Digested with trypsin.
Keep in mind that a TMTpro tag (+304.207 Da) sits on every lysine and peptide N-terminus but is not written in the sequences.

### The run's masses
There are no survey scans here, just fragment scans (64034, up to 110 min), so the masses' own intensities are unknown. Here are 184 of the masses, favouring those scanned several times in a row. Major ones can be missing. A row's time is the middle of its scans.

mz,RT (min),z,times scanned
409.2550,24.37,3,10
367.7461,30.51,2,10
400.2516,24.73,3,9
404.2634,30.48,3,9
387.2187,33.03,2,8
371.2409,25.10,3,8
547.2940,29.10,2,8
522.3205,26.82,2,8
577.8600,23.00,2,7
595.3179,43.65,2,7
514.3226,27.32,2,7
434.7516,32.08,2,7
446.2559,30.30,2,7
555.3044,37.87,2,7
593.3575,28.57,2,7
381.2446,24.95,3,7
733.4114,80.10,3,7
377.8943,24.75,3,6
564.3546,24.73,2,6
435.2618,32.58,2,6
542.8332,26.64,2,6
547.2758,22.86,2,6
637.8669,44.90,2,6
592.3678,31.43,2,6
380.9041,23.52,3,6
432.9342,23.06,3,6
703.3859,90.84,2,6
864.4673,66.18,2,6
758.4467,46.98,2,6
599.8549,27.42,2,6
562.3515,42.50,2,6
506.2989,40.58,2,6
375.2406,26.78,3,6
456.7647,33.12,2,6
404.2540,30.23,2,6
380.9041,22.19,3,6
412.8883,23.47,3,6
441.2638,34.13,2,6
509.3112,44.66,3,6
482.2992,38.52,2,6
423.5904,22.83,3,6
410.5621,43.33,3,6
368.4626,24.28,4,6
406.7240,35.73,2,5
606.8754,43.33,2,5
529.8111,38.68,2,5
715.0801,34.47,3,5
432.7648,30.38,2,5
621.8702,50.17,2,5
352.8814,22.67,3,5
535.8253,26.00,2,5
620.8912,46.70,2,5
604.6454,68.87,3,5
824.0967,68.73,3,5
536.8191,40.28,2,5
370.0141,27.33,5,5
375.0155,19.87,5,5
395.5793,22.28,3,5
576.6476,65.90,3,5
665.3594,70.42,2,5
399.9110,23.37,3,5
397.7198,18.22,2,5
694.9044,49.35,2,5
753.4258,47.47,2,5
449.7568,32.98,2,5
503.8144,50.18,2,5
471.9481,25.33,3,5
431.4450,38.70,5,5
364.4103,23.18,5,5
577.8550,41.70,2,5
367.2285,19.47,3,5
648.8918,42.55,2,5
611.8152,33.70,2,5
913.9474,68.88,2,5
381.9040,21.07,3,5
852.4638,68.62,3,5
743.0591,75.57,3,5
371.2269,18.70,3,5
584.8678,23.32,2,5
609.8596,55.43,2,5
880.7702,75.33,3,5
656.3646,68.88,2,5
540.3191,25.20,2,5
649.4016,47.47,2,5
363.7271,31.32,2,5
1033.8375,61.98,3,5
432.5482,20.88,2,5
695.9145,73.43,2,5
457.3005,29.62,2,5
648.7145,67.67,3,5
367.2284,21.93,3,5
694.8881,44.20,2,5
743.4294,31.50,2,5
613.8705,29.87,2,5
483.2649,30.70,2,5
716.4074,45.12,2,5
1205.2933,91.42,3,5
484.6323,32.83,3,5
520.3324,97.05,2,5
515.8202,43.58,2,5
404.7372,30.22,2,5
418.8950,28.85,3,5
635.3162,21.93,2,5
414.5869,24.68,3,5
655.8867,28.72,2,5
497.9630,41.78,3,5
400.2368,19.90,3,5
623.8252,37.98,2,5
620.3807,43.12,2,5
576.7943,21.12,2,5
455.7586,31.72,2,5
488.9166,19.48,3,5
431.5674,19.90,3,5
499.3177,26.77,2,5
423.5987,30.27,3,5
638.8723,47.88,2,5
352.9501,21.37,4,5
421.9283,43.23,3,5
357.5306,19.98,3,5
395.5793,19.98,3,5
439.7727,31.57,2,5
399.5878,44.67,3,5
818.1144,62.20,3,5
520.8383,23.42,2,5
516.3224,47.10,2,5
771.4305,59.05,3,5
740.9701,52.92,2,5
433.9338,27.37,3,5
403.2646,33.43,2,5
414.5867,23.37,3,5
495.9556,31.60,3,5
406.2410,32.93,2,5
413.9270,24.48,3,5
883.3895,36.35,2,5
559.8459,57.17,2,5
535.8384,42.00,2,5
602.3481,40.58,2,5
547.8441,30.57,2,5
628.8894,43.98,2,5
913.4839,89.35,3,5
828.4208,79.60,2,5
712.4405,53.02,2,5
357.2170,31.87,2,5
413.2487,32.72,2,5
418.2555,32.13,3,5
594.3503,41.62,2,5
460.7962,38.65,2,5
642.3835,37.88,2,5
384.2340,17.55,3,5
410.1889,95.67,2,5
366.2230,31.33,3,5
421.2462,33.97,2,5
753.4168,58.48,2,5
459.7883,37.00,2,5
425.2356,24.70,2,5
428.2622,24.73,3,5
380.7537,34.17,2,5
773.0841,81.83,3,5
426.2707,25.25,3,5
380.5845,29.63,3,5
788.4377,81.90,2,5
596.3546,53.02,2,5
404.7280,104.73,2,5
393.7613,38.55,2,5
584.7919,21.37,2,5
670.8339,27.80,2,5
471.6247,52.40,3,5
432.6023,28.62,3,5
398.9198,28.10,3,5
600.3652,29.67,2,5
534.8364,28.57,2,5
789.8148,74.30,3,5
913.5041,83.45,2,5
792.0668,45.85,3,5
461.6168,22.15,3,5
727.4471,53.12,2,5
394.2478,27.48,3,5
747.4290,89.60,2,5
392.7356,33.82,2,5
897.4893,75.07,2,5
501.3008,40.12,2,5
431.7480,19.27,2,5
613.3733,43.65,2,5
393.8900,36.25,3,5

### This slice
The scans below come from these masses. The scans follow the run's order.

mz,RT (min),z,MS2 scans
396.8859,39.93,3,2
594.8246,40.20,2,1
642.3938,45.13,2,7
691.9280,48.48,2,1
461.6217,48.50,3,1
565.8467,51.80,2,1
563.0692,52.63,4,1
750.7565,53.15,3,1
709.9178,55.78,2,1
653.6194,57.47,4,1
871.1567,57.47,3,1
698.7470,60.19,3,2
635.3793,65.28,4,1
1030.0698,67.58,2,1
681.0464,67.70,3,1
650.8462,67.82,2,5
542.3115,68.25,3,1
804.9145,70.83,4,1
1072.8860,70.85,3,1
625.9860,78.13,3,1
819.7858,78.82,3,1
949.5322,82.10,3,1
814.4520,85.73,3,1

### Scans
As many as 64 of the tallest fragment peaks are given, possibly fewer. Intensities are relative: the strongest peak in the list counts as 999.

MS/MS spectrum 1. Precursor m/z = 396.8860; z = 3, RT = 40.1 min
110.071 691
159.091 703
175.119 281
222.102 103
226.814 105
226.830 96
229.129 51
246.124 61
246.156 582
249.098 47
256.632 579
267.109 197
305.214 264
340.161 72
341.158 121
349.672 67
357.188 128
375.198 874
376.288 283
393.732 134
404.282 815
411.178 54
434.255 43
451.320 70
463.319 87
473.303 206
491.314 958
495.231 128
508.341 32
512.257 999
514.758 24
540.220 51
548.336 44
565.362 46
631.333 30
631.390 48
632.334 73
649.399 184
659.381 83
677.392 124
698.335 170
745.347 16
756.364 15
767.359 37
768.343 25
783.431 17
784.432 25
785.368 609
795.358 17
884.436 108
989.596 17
Fragment assignments:
110.071 → immonium H
159.091 → immonium W
175.119 → y1
229.129 → y2-NH3
246.156 → y2
249.098 → internal-HE-H2O
256.632 → y4++
267.109 → internal-HE
305.214 → intact tag
341.158 → y5-NH3++
349.672 → y5++
357.188 → y3-H2O
375.198 → y3
376.288 → a1
404.282 → b1
411.178 → internal-SWH
463.319 → a2
473.303 → b2-H2O
491.314 → b2
495.231 → y4-NH3
512.257 → y4
540.220 → internal-SWHE
649.399 → a3
659.381 → b3-H2O
677.392 → b3
698.335 → y5
767.359 → y6-H2O
768.343 → y6-NH3
785.368 → y6
Ranking:
#1 VSWHEAR (99%)

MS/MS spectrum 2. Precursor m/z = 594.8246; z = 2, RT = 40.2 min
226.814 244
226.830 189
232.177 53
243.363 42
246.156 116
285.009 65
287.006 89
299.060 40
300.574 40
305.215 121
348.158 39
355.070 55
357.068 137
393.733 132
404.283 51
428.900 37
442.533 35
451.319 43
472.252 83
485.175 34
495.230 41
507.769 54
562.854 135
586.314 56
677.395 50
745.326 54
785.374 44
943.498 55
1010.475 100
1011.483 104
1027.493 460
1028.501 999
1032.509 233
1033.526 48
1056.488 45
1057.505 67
The same neutral mass as scan 1, in a different charge state and at about the same time. Shared peaks include that scan's b1, b3, y2 and y6.
Fragment assignments:
246.156 → y2
305.215 → intact tag
404.283 → b1
472.252 → b5++
495.230 → y4-NH3
507.769 → b6++
586.314 → parent-NH3++
677.395 → b3
785.374 → y6
943.498 → b5
Ranking:
#1 VSWHEAR (90%)

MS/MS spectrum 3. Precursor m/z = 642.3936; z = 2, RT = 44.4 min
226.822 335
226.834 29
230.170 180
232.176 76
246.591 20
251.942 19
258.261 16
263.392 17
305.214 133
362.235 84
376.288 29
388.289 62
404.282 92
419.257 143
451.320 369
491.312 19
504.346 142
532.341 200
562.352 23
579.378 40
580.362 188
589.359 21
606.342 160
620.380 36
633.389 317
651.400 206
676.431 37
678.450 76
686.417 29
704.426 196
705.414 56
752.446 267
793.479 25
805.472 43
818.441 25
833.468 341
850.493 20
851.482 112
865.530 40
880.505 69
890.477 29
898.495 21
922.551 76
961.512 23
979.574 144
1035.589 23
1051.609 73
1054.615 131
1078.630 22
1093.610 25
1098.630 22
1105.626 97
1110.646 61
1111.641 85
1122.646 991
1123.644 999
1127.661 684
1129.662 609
Fragment assignments:
305.214 → intact tag
362.235 → b1
419.257 → b2
451.320 → y1
504.346 → a3
532.341 → b3
562.352 → y2-H2O
580.362 → y2
633.389 → b4
651.400 → y3
676.431 → a5
686.417 → b5-H2O
704.426 → b5
752.446 → y4
805.472 → a6
833.468 → b6
865.530 → y5
922.551 → y6
Ranking:
#1 GGITAEK (99%)

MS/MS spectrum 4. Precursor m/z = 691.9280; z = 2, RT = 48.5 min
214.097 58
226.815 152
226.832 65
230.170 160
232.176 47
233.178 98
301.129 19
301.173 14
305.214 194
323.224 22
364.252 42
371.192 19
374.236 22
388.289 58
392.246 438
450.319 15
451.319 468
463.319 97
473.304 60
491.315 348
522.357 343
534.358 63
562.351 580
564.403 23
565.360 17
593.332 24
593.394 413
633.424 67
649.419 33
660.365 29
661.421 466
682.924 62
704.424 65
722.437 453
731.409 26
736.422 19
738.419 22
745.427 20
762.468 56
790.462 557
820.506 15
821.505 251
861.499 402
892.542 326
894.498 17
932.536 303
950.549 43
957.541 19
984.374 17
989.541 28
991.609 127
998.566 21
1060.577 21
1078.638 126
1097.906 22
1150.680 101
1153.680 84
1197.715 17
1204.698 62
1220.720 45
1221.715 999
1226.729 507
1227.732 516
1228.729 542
Fragment assignments:
305.214 → intact tag
364.252 → a1
371.192 → internal-AVEA
392.246 → b1
451.319 → y1
463.319 → a2
473.304 → b2-H2O
491.315 → b2
522.357 → y2
534.358 → a3
562.351 → b3
593.394 → y3
633.424 → a4
661.421 → b4
682.924 → parent-H2O++
704.424 → y4-H2O
722.437 → y4
762.468 → a5
790.462 → b5
821.505 → y5
861.499 → b6
892.542 → y6
932.536 → b7
991.609 → y7
Ranking:
#1 SVAVEAAK (99%)

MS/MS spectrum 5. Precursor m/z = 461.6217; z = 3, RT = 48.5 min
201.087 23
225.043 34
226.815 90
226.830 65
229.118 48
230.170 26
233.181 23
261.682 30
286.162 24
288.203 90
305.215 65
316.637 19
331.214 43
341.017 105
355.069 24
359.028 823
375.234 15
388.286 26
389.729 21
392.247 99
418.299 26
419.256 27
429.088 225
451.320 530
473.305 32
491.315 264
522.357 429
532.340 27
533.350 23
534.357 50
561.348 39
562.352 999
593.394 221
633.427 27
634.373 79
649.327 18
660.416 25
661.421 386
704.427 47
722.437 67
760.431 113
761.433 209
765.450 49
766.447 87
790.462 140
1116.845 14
Same neutral mass as scan 4, at another charge and at about the same time. Recurring here: scan 4's b2, b3, b4, b5, y1, y2, y3 and y4.
Fragment assignments:
201.087 → internal-EA
229.118 → internal-VE
261.682 → y2++
305.215 → intact tag
392.247 → b1
451.320 → y1
473.305 → b2-H2O
491.315 → b2
522.357 → y2
534.357 → a3
562.352 → b3
593.394 → y3
633.427 → a4
661.421 → b4
704.427 → y4-H2O
722.437 → y4
790.462 → b5
Ranking:
#1 SVAVEAAK (99%)

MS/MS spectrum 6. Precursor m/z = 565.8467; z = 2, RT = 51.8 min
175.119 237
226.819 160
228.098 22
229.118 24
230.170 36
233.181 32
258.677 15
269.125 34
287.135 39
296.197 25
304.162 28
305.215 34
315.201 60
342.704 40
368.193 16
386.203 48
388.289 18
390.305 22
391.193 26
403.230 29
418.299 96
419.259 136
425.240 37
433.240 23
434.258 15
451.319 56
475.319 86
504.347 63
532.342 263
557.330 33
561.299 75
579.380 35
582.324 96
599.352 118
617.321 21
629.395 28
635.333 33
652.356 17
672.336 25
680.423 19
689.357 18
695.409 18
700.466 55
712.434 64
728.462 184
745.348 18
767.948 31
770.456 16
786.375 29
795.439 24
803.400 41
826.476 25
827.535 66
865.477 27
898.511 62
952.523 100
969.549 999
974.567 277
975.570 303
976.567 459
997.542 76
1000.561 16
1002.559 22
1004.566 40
Fragment assignments:
175.119 → y1
287.135 → y2-NH3
296.197 → internal-PVV
304.162 → y2
305.215 → intact tag
386.203 → y3-NH3
403.230 → y3
419.259 → b1
425.240 → internal-PVVE
504.347 → a2
532.342 → b2
557.330 → parent-NH3++
582.324 → y5-NH3
599.352 → y5
629.395 → b3
695.409 → y6-NH3
700.466 → a4
712.434 → y6
728.462 → b4
827.535 → b5
Ranking:
#1 NLPVVER (99%)

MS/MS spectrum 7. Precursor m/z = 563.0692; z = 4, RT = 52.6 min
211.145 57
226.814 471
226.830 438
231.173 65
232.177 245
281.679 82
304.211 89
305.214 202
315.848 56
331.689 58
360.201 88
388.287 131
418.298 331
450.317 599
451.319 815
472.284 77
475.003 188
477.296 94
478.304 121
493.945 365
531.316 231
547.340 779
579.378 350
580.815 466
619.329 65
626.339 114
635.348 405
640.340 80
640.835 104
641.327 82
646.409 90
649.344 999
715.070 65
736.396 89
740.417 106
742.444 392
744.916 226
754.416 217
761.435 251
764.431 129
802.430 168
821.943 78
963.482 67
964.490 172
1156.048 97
Fragment assignments:
211.145 → internal-PL
281.679 → y2-NH3++
305.214 → intact tag
418.298 → b1
451.319 → y1
547.340 → b2
579.378 → y2
580.815 → b8++
640.340 → b9-H2O++
640.835 → b9-NH3++
646.409 → b3
649.344 → b9++
736.396 → y10-NH3++
742.444 → y3
744.916 → y10++
754.416 → b11++
761.435 → b4
802.430 → y11++
Ranking:
#1 IEVN[+0.9840]GEGRHPLYQK (99%)

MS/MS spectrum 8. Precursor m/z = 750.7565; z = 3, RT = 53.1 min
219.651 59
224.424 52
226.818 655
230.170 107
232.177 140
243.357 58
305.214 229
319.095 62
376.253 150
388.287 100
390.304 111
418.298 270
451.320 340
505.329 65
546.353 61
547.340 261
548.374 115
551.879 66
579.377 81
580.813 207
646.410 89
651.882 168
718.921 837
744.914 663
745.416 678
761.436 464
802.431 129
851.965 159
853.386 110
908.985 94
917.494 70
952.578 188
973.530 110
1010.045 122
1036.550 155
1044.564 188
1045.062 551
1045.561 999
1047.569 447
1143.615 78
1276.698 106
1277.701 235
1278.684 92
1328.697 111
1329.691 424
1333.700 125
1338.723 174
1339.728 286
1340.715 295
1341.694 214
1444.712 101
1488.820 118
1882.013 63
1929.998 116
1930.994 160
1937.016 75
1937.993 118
Fragment assignments:
305.214 → intact tag
390.304 → a1
418.298 → b1
451.320 → y1
547.340 → b2
579.377 → y2
580.813 → b8++
646.410 → b3
651.882 → y8++
744.914 → y10++
745.416 → y10++ isotope
761.436 → b4
802.431 → y11++
851.965 → y12++
952.578 → y5
1488.820 → y10
Ranking:
#1 IEVN[+0.9840]GEGRHPLYQK as its M+1 isotope (90%)

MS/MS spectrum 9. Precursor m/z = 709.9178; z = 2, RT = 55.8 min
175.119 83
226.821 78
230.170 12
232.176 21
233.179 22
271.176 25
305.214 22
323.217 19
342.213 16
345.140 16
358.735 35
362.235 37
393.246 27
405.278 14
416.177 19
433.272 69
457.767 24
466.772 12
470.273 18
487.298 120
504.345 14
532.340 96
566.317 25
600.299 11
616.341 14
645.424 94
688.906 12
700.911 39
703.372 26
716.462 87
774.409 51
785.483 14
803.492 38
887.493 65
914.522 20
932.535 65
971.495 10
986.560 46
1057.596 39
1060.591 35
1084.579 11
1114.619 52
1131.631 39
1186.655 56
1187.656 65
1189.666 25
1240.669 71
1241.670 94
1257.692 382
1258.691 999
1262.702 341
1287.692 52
Fragment assignments:
175.119 → y1
271.176 → y2-NH3
305.214 → intact tag
342.213 → y3-NH3
345.140 → internal-SEQ
362.235 → b1
405.278 → a2
416.177 → internal-ASEQ
433.272 → b2
470.273 → y4-NH3
487.298 → y4
504.345 → a3
532.340 → b3
616.341 → y5
645.424 → b4
700.911 → parent-H2O++
703.372 → y6
716.462 → b5
774.409 → y7
785.483 → b6-H2O
803.492 → b6
887.493 → y8
914.522 → b7-H2O
932.535 → b7
986.560 → y9
1057.596 → y10
1060.591 → b8
1131.631 → b9
Ranking:
#1 GAVLASEQALR (99%)

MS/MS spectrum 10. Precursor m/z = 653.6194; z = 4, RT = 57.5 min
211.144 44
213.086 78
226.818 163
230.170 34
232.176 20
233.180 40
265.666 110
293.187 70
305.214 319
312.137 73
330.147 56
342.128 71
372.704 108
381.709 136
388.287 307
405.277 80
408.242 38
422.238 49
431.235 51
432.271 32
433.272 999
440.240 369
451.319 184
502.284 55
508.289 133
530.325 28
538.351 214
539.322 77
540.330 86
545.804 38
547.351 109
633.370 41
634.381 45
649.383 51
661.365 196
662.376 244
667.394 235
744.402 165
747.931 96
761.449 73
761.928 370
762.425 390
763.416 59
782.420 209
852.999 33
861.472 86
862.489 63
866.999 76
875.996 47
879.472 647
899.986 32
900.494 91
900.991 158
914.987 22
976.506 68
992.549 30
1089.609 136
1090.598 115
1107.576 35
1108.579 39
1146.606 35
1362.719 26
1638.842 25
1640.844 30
Fragment assignments:
211.144 → internal-PL
213.086 → internal-PD
305.214 → intact tag
312.137 → internal-PMT-H2O
330.147 → internal-PMT
342.128 → internal-PDE
405.277 → a1
431.235 → y5-H2O++
433.272 → b1
440.240 → y5++
451.319 → y1
530.325 → b2
538.351 → y2
547.351 → internal-NK
633.370 → a3
649.383 → y3-H2O
661.365 → b3
662.376 → internal-DNK
667.394 → y3
744.402 → b4-H2O
761.449 → internal-VDNK
761.928 → b8++
762.425 → b8++ isotope
782.420 → y4
866.999 → b10++
875.996 → y10++
879.472 → y5
976.506 → b6
992.549 → y6
1089.609 → y7
Ranking:
#1 QPMTVDNKPLPDESK (99%)

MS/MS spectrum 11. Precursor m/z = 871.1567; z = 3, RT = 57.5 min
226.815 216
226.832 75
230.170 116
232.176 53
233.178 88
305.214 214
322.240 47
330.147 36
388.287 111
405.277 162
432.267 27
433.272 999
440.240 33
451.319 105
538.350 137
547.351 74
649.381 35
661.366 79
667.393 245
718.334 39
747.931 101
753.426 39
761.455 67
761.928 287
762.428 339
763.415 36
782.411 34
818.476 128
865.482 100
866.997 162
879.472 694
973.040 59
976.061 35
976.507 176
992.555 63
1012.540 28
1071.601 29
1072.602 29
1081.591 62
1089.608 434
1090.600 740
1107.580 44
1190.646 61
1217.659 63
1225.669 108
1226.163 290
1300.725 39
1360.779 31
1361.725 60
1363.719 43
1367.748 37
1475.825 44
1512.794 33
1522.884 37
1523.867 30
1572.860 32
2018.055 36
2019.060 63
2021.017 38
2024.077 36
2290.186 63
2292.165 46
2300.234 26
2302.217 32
The same neutral mass as scan 10, in a different charge state and at about the same time. The peaks in common include scan 10's b10++, y1, y2, y3, y5, y5++, y6 and y7.
Fragment assignments:
305.214 → intact tag
330.147 → internal-PMT
405.277 → a1
433.272 → b1
440.240 → y5++
451.319 → y1
538.350 → y2
547.351 → internal-NK
649.381 → y3-H2O
661.366 → b3
667.393 → y3
761.455 → y8++
761.928 → b8++
762.428 → b8++ isotope
818.476 → y9++
865.482 → parent-NH3+++
866.997 → b10++
879.472 → y5
973.040 → b12++
976.507 → b6
992.555 → y6
1071.601 → y7-H2O
1072.602 → y7-H2O isotope
1081.591 → y14-NH3++
1089.608 → y7
Ranking:
#1 QPMTVDNKPLPDESK (99%)

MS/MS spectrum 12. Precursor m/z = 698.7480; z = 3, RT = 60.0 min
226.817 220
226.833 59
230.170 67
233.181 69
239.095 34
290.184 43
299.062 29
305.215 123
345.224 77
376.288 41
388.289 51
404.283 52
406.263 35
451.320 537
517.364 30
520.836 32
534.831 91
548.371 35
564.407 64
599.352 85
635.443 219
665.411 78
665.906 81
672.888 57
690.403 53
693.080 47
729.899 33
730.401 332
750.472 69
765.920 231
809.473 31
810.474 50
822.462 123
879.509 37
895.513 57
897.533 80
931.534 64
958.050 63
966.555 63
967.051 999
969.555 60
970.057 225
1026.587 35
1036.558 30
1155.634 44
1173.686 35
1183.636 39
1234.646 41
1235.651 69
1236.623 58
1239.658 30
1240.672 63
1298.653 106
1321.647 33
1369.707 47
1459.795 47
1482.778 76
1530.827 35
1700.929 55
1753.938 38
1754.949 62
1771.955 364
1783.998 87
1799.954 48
Fragment assignments:
305.215 → intact tag
406.263 → b1
451.320 → y1
534.831 → b4++
564.407 → y2
599.352 → b5++
635.443 → y3
672.888 → b6++
693.080 → parent-NH3+++
730.401 → b7++
750.472 → y4
765.920 → b8++
822.462 → b9++
897.533 → y5
1026.587 → y6
1155.634 → y7
1239.658 → y8-NH3
1459.795 → b7
1530.827 → b8
Ranking:
#1 TKTEEFDAIK (99%)

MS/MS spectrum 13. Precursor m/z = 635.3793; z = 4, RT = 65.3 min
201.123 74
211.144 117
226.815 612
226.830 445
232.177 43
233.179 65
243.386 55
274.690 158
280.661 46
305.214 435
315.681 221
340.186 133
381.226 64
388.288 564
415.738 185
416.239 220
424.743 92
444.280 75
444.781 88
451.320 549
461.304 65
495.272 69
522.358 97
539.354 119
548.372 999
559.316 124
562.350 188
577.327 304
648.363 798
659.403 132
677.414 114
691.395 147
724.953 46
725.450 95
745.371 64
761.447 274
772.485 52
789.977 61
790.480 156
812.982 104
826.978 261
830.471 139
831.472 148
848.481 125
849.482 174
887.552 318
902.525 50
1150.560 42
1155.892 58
Fragment assignments:
201.123 → internal-IS
211.144 → internal-PL
274.690 → y2++
305.214 → intact tag
340.186 → internal-PLE
444.280 → y5++
451.320 → y1
548.372 → y2
559.316 → b3-H2O
562.350 → internal-EK
577.327 → b3
648.363 → b4
659.403 → y3-H2O
677.414 → y3
691.395 → internal-EEK
724.953 → y7++
761.447 → b5
772.485 → y4-H2O
830.471 → b6-H2O
831.472 → b6-H2O isotope
848.481 → b6
887.552 → y5
Ranking:
#1 NGTAISLEEKPLEPK (99%)

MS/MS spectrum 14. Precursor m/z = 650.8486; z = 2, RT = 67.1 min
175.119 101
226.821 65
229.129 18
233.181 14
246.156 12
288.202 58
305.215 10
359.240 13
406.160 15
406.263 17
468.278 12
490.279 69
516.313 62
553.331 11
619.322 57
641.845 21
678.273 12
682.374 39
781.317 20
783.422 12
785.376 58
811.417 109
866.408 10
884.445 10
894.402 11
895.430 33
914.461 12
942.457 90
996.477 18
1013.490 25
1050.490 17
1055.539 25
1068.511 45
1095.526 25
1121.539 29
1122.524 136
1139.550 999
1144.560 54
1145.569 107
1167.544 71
Fragment assignments:
175.119 → y1
229.129 → y2-NH3
246.156 → y2
305.215 → intact tag
359.240 → y3
406.160 → internal-FEE
406.263 → b1
490.279 → y4
553.331 → b2
619.322 → y5
641.845 → parent-H2O++
682.374 → b3
783.422 → a4
811.417 → b4
895.430 → y7
914.461 → a5
942.457 → b5
1055.539 → b6
Ranking:
#1 TFEEMIAR (99%)

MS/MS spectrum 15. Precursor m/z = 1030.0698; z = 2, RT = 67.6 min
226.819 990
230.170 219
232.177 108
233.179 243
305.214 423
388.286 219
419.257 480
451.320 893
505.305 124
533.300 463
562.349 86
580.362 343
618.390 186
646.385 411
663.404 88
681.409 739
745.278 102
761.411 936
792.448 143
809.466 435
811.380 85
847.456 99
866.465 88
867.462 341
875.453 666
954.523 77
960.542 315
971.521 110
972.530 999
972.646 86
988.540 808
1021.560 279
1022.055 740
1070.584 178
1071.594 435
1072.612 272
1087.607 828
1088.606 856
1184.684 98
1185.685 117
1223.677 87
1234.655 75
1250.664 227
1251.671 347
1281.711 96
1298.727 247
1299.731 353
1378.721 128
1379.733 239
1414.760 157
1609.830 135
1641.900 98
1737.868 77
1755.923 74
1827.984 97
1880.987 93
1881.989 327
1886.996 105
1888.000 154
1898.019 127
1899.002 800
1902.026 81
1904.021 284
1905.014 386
Fragment assignments:
305.214 → intact tag
419.257 → b1
451.320 → y1
505.305 → a2
533.300 → b2
562.349 → y2-H2O
580.362 → y2
618.390 → a3
646.385 → b3
663.404 → y3-H2O
681.409 → y3
761.411 → b4
792.448 → y4-NH3
809.466 → y4
847.456 → a5
875.453 → b5
954.523 → y5-H2O
960.542 → a6
972.530 → y5
988.540 → b6
1021.560 → parent-NH3++
1070.584 → b7-NH3
1071.594 → y6
1087.607 → b7
1088.606 → b7 isotope
1184.684 → y7
1185.685 → y7 isotope
1250.664 → b8
1251.671 → b8 isotope
1281.711 → y8-NH3
1298.727 → y8
1299.731 → y8 isotope
1378.721 → b9
Ranking:
#1 NNLDNLVYQTEK (99%)

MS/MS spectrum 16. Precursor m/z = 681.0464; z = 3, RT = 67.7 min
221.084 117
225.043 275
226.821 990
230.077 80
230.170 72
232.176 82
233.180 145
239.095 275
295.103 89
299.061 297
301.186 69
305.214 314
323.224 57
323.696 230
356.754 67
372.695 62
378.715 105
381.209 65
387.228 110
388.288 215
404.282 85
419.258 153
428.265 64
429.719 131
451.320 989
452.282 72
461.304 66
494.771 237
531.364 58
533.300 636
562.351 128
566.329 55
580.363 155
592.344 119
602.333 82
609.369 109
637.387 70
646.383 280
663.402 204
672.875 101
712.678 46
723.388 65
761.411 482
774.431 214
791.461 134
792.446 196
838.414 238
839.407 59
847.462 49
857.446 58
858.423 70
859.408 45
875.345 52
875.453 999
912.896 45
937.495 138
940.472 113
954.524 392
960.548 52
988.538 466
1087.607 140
Compared with scan 15, the neutral mass is about 18.01 Da lighter. The peaks in common include scan 15's b2, b3, b4, b5, b6, b7, y1 and y2. Moved by the same mass: that scan's y3 to 663.402, y4 to 791.461, y5 to 954.524.
Fragment assignments:
230.077 → internal-DN
305.214 → intact tag
387.228 → y4-H2O++
419.258 → b1
451.320 → y1
533.300 → b2
562.351 → y2-H2O
580.363 → y2
646.383 → b3
663.402 → y3
761.411 → b4
774.431 → y4-NH3
791.461 → y4
847.462 → a5
857.446 → b5-H2O
858.423 → b5-NH3
875.453 → b5
937.495 → y5-NH3
954.524 → y5
960.548 → a6
988.538 → b6
1087.607 → b7
Ranking:
#1 NNLDNLVYQT[-18.0106]EK (85%)

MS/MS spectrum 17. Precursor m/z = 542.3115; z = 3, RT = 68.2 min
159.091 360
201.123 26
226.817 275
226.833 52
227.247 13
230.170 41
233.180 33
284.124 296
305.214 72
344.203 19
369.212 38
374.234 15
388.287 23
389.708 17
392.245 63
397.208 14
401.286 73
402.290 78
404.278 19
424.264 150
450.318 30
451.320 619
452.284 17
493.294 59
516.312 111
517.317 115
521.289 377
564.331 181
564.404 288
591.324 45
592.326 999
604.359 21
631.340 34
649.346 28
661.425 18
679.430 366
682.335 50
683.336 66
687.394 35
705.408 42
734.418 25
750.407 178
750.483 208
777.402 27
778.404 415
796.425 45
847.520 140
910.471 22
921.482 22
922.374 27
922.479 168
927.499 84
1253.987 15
Fragment assignments:
159.091 → immonium W
284.124 → internal-PAD
305.214 → intact tag
392.245 → b1
397.208 → internal-PADL
424.264 → y5++
451.320 → y1
493.294 → a2
521.289 → b2
564.331 → a3
564.404 → y2
592.326 → b3
661.425 → y3-H2O
679.430 → y3
750.407 → a4
778.404 → b4
847.520 → y5
Ranking:
#1 SEAWPADLK (99%)

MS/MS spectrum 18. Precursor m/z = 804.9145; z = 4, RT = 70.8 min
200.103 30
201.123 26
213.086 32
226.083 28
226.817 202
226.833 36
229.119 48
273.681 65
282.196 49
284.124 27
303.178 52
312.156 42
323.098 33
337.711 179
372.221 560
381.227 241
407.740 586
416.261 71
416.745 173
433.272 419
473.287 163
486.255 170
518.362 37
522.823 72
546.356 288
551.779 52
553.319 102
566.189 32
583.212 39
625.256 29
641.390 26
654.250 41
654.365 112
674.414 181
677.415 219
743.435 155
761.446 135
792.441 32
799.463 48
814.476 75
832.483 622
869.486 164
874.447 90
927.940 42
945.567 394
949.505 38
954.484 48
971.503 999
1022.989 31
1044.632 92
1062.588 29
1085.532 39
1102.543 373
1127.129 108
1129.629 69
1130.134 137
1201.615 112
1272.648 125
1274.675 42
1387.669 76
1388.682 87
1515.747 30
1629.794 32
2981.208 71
Fragment assignments:
200.103 → internal-AQ
201.123 → internal-VE-CO
229.119 → internal-VE
303.178 → y2
416.261 → y3
433.272 → b1
486.255 → y8++
518.362 → a2
546.356 → b2
551.779 → y9++
553.319 → y4
654.365 → y5
674.414 → b3
743.435 → b4-H2O
761.446 → b4
814.476 → b5-H2O
832.483 → b5
874.447 → y7
945.567 → b6
954.484 → y8-NH3
971.503 → y8
1044.632 → b7
1102.543 → y9
1201.615 → y10
1272.648 → y11
1387.669 → y12
1388.682 → y12 isotope
1515.747 → y13
Ranking:
#1 QLQSALVETAQNNQDAVMPGYTHLQR (99%)

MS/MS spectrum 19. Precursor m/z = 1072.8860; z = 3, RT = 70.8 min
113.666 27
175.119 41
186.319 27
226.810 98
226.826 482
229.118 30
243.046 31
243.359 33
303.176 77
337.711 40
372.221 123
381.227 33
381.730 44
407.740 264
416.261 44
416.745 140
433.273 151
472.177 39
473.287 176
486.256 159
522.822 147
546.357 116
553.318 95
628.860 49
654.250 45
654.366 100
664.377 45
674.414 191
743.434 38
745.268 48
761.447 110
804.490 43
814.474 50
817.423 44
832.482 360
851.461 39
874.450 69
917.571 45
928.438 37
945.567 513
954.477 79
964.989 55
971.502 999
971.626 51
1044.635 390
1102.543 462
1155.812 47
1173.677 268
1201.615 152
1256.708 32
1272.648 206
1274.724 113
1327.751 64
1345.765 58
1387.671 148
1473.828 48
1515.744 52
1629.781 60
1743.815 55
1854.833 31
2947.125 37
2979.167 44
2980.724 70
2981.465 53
The same neutral mass as scan 18, in a different charge state and at about the same time. The peaks in common include that scan's y7, y8, y8++, y9, y10, y11, y12 and y13.
Fragment assignments:
175.119 → y1
229.118 → internal-VE
303.176 → y2
416.261 → y3
433.273 → b1
472.177 → internal-NNQD
486.256 → y8++
546.357 → b2
553.318 → y4
654.366 → y5
674.414 → b3
743.434 → b4-H2O
761.447 → b4
804.490 → a5
814.474 → b5-H2O
817.423 → y6
832.482 → b5
874.450 → y7
917.571 → a6
945.567 → b6
954.477 → y8-NH3
971.502 → y8
1044.635 → b7
1102.543 → y9
1173.677 → b8
1201.615 → y10
1256.708 → b9-H2O
1272.648 → y11
1274.724 → b9
1327.751 → b10-H2O
1345.765 → b10
1387.671 → y12
1473.828 → b11
1515.744 → y13
1629.781 → y14
1743.815 → y15
Ranking:
#1 QLQSALVETAQNNQDAVMPGYTHLQR (99%)

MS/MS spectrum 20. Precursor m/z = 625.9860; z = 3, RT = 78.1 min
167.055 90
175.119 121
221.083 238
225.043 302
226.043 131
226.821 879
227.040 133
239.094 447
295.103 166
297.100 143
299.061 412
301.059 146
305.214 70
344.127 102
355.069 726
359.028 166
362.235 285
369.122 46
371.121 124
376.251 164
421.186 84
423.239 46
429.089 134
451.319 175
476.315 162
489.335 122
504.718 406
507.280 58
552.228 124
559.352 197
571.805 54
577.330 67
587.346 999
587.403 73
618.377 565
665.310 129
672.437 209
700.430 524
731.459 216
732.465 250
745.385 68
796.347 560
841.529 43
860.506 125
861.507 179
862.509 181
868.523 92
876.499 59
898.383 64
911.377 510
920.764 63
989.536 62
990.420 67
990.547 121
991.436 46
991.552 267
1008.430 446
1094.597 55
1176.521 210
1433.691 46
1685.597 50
Fragment assignments:
175.119 → y1
305.214 → intact tag
344.127 → internal-PN[+0.9840]M
362.235 → b1
421.186 → y3
504.718 → y8++
552.228 → y4
559.352 → a3
587.346 → b3
665.310 → y5
672.437 → a4
700.430 → b4
796.347 → y6
868.523 → b6
911.377 → y7
990.420 → y8-H2O
1008.430 → y8
1176.521 → y10
Ranking:
#1 GPQLPAPN[+0.9840]MLMMDR (99%)

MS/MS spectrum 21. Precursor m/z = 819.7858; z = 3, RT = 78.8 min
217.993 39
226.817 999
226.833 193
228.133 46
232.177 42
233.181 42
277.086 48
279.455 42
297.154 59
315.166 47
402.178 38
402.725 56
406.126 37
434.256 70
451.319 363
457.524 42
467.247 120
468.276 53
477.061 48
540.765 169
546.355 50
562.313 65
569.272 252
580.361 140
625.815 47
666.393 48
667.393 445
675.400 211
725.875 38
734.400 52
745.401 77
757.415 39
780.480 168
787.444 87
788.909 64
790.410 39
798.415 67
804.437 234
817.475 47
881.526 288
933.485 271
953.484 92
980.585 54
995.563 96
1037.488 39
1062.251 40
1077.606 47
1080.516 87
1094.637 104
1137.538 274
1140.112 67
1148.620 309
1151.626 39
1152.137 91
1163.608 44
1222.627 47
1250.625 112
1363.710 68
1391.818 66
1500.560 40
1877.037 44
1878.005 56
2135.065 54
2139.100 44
Fragment assignments:
228.133 → internal-IN
277.086 → internal-EM[+15.9949]
297.154 → internal-NVT-H2O
315.166 → internal-NVT
406.126 → internal-EEM[+15.9949]
434.256 → b1
451.319 → y1
562.313 → b2
580.361 → y2
667.393 → y3
675.400 → b3
780.480 → y4
804.437 → b4
881.526 → y5
933.485 → b5
980.585 → y6
1077.606 → y7-NH3
1080.516 → b6
1094.637 → y7
1137.538 → b7
1222.627 → a8
1250.625 → b8
1363.710 → b9
Ranking:
#1 EQLEEM[+15.9949]GLINVTLSEK (99%)

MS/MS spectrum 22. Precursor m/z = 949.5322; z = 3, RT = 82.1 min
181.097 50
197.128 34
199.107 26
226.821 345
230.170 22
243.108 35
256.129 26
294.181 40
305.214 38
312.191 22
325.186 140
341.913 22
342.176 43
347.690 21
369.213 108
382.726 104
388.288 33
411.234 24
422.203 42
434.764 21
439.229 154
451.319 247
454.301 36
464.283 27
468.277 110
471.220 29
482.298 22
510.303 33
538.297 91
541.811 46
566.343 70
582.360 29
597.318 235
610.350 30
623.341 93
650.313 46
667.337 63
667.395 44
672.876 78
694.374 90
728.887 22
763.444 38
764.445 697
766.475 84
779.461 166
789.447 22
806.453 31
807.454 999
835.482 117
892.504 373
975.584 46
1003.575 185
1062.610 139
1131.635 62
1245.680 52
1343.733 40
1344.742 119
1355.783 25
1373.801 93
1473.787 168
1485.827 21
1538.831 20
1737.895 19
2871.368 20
Fragment assignments:
181.097 → internal-PT-H2O
197.128 → internal-PV
199.107 → internal-PT
243.108 → internal-QN
294.181 → internal-PTL-H2O
305.214 → intact tag
312.191 → internal-PTL
325.186 → internal-PVQ
342.176 → internal-VQN
369.213 → internal-PTLG
382.726 → y4++
439.229 → internal-PVQN
451.319 → y1
468.277 → b1
471.220 → internal-QNVE
482.298 → internal-PTLGI
538.297 → internal-PVQNV
566.343 → y2
597.318 → b2
667.337 → internal-PVQNVE
667.395 → y3
694.374 → b3
764.445 → y4
779.461 → a4
789.447 → b4-H2O
807.454 → b4
835.482 → y5
892.504 → y6
975.584 → a6
1003.575 → b6
1062.610 → y8
1131.635 → b7
1245.680 → b8
1344.742 → b9
1355.783 → y11-H2O
1373.801 → y11
1473.787 → b10
Ranking:
#1 YEPIPVQNVEPTLGIGAPTDK (99%)

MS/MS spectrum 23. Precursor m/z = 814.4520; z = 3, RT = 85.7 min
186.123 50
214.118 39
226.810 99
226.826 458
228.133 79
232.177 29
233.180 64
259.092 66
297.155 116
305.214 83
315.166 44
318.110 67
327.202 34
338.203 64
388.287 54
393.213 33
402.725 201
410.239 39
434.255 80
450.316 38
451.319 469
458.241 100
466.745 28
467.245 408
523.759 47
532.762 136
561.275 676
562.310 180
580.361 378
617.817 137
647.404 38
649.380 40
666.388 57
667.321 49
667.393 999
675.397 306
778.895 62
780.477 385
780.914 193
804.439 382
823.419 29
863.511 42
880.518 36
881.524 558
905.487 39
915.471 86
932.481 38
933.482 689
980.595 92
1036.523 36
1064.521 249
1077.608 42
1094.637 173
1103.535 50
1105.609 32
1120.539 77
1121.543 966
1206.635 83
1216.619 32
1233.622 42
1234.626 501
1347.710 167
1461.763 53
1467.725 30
Against scan 21, the neutral mass is about 16.00 Da lighter. The peaks in common include scan 21's b5, y1, y2, y3, y4, y5, y6 and y7. Moved by the same mass: scan 21's b6 to 1064.521, b7 to 1121.543, b8 to 1234.626, b9 to 1347.710.
Fragment assignments:
186.123 → internal-NV-CO
214.118 → internal-NV
228.133 → internal-IN
259.092 → internal-EE
297.155 → internal-NVT-H2O
305.214 → intact tag
315.166 → internal-NVT
318.110 → internal-EMG
327.202 → internal-INV
434.255 → b1
451.319 → y1
562.310 → b2
580.361 → y2
647.404 → a3
649.380 → y3-H2O
667.393 → y3
675.397 → b3
780.477 → y4
804.439 → b4
863.511 → y5-H2O
881.524 → y5
905.487 → a5
915.471 → b5-H2O
933.482 → b5
980.595 → y6
1036.523 → a6
1064.521 → b6
1077.608 → y7-NH3
1094.637 → y7
1103.535 → b7-H2O
1121.543 → b7
1206.635 → a8
1216.619 → b8-H2O
1234.626 → b8
1347.710 → b9
1461.763 → b10
Ranking:
#1 EQLEEMGLINVTLSEK (99%)

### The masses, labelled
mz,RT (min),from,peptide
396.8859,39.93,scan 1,VSWHEAR
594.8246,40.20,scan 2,VSWHEAR
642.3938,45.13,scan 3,GGITAEK
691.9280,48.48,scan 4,SVAVEAAK
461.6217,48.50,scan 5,SVAVEAAK
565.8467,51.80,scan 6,NLPVVER
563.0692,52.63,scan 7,IEVN[+0.9840]GEGRHPLYQK
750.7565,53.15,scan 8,IEVN[+0.9840]GEGRHPLYQK as its M+1 isotope
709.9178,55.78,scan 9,GAVLASEQALR
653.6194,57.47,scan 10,QPMTVDNKPLPDESK
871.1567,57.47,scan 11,QPMTVDNKPLPDESK
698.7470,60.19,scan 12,TKTEEFDAIK
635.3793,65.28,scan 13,NGTAISLEEKPLEPK
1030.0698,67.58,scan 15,NNLDNLVYQTEK
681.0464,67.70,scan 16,NNLDNLVYQT[-18.0106]EK
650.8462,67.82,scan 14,TFEEMIAR
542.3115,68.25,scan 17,SEAWPADLK
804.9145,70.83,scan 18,QLQSALVETAQNNQDAVMPGYTHLQR
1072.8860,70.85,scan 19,QLQSALVETAQNNQDAVMPGYTHLQR
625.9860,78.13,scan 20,GPQLPAPN[+0.9840]MLMMDR
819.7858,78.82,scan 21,EQLEEM[+15.9949]GLINVTLSEK
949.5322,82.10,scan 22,YEPIPVQNVEPTLGIGAPTDK
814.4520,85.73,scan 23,EQLEEMGLINVTLSEK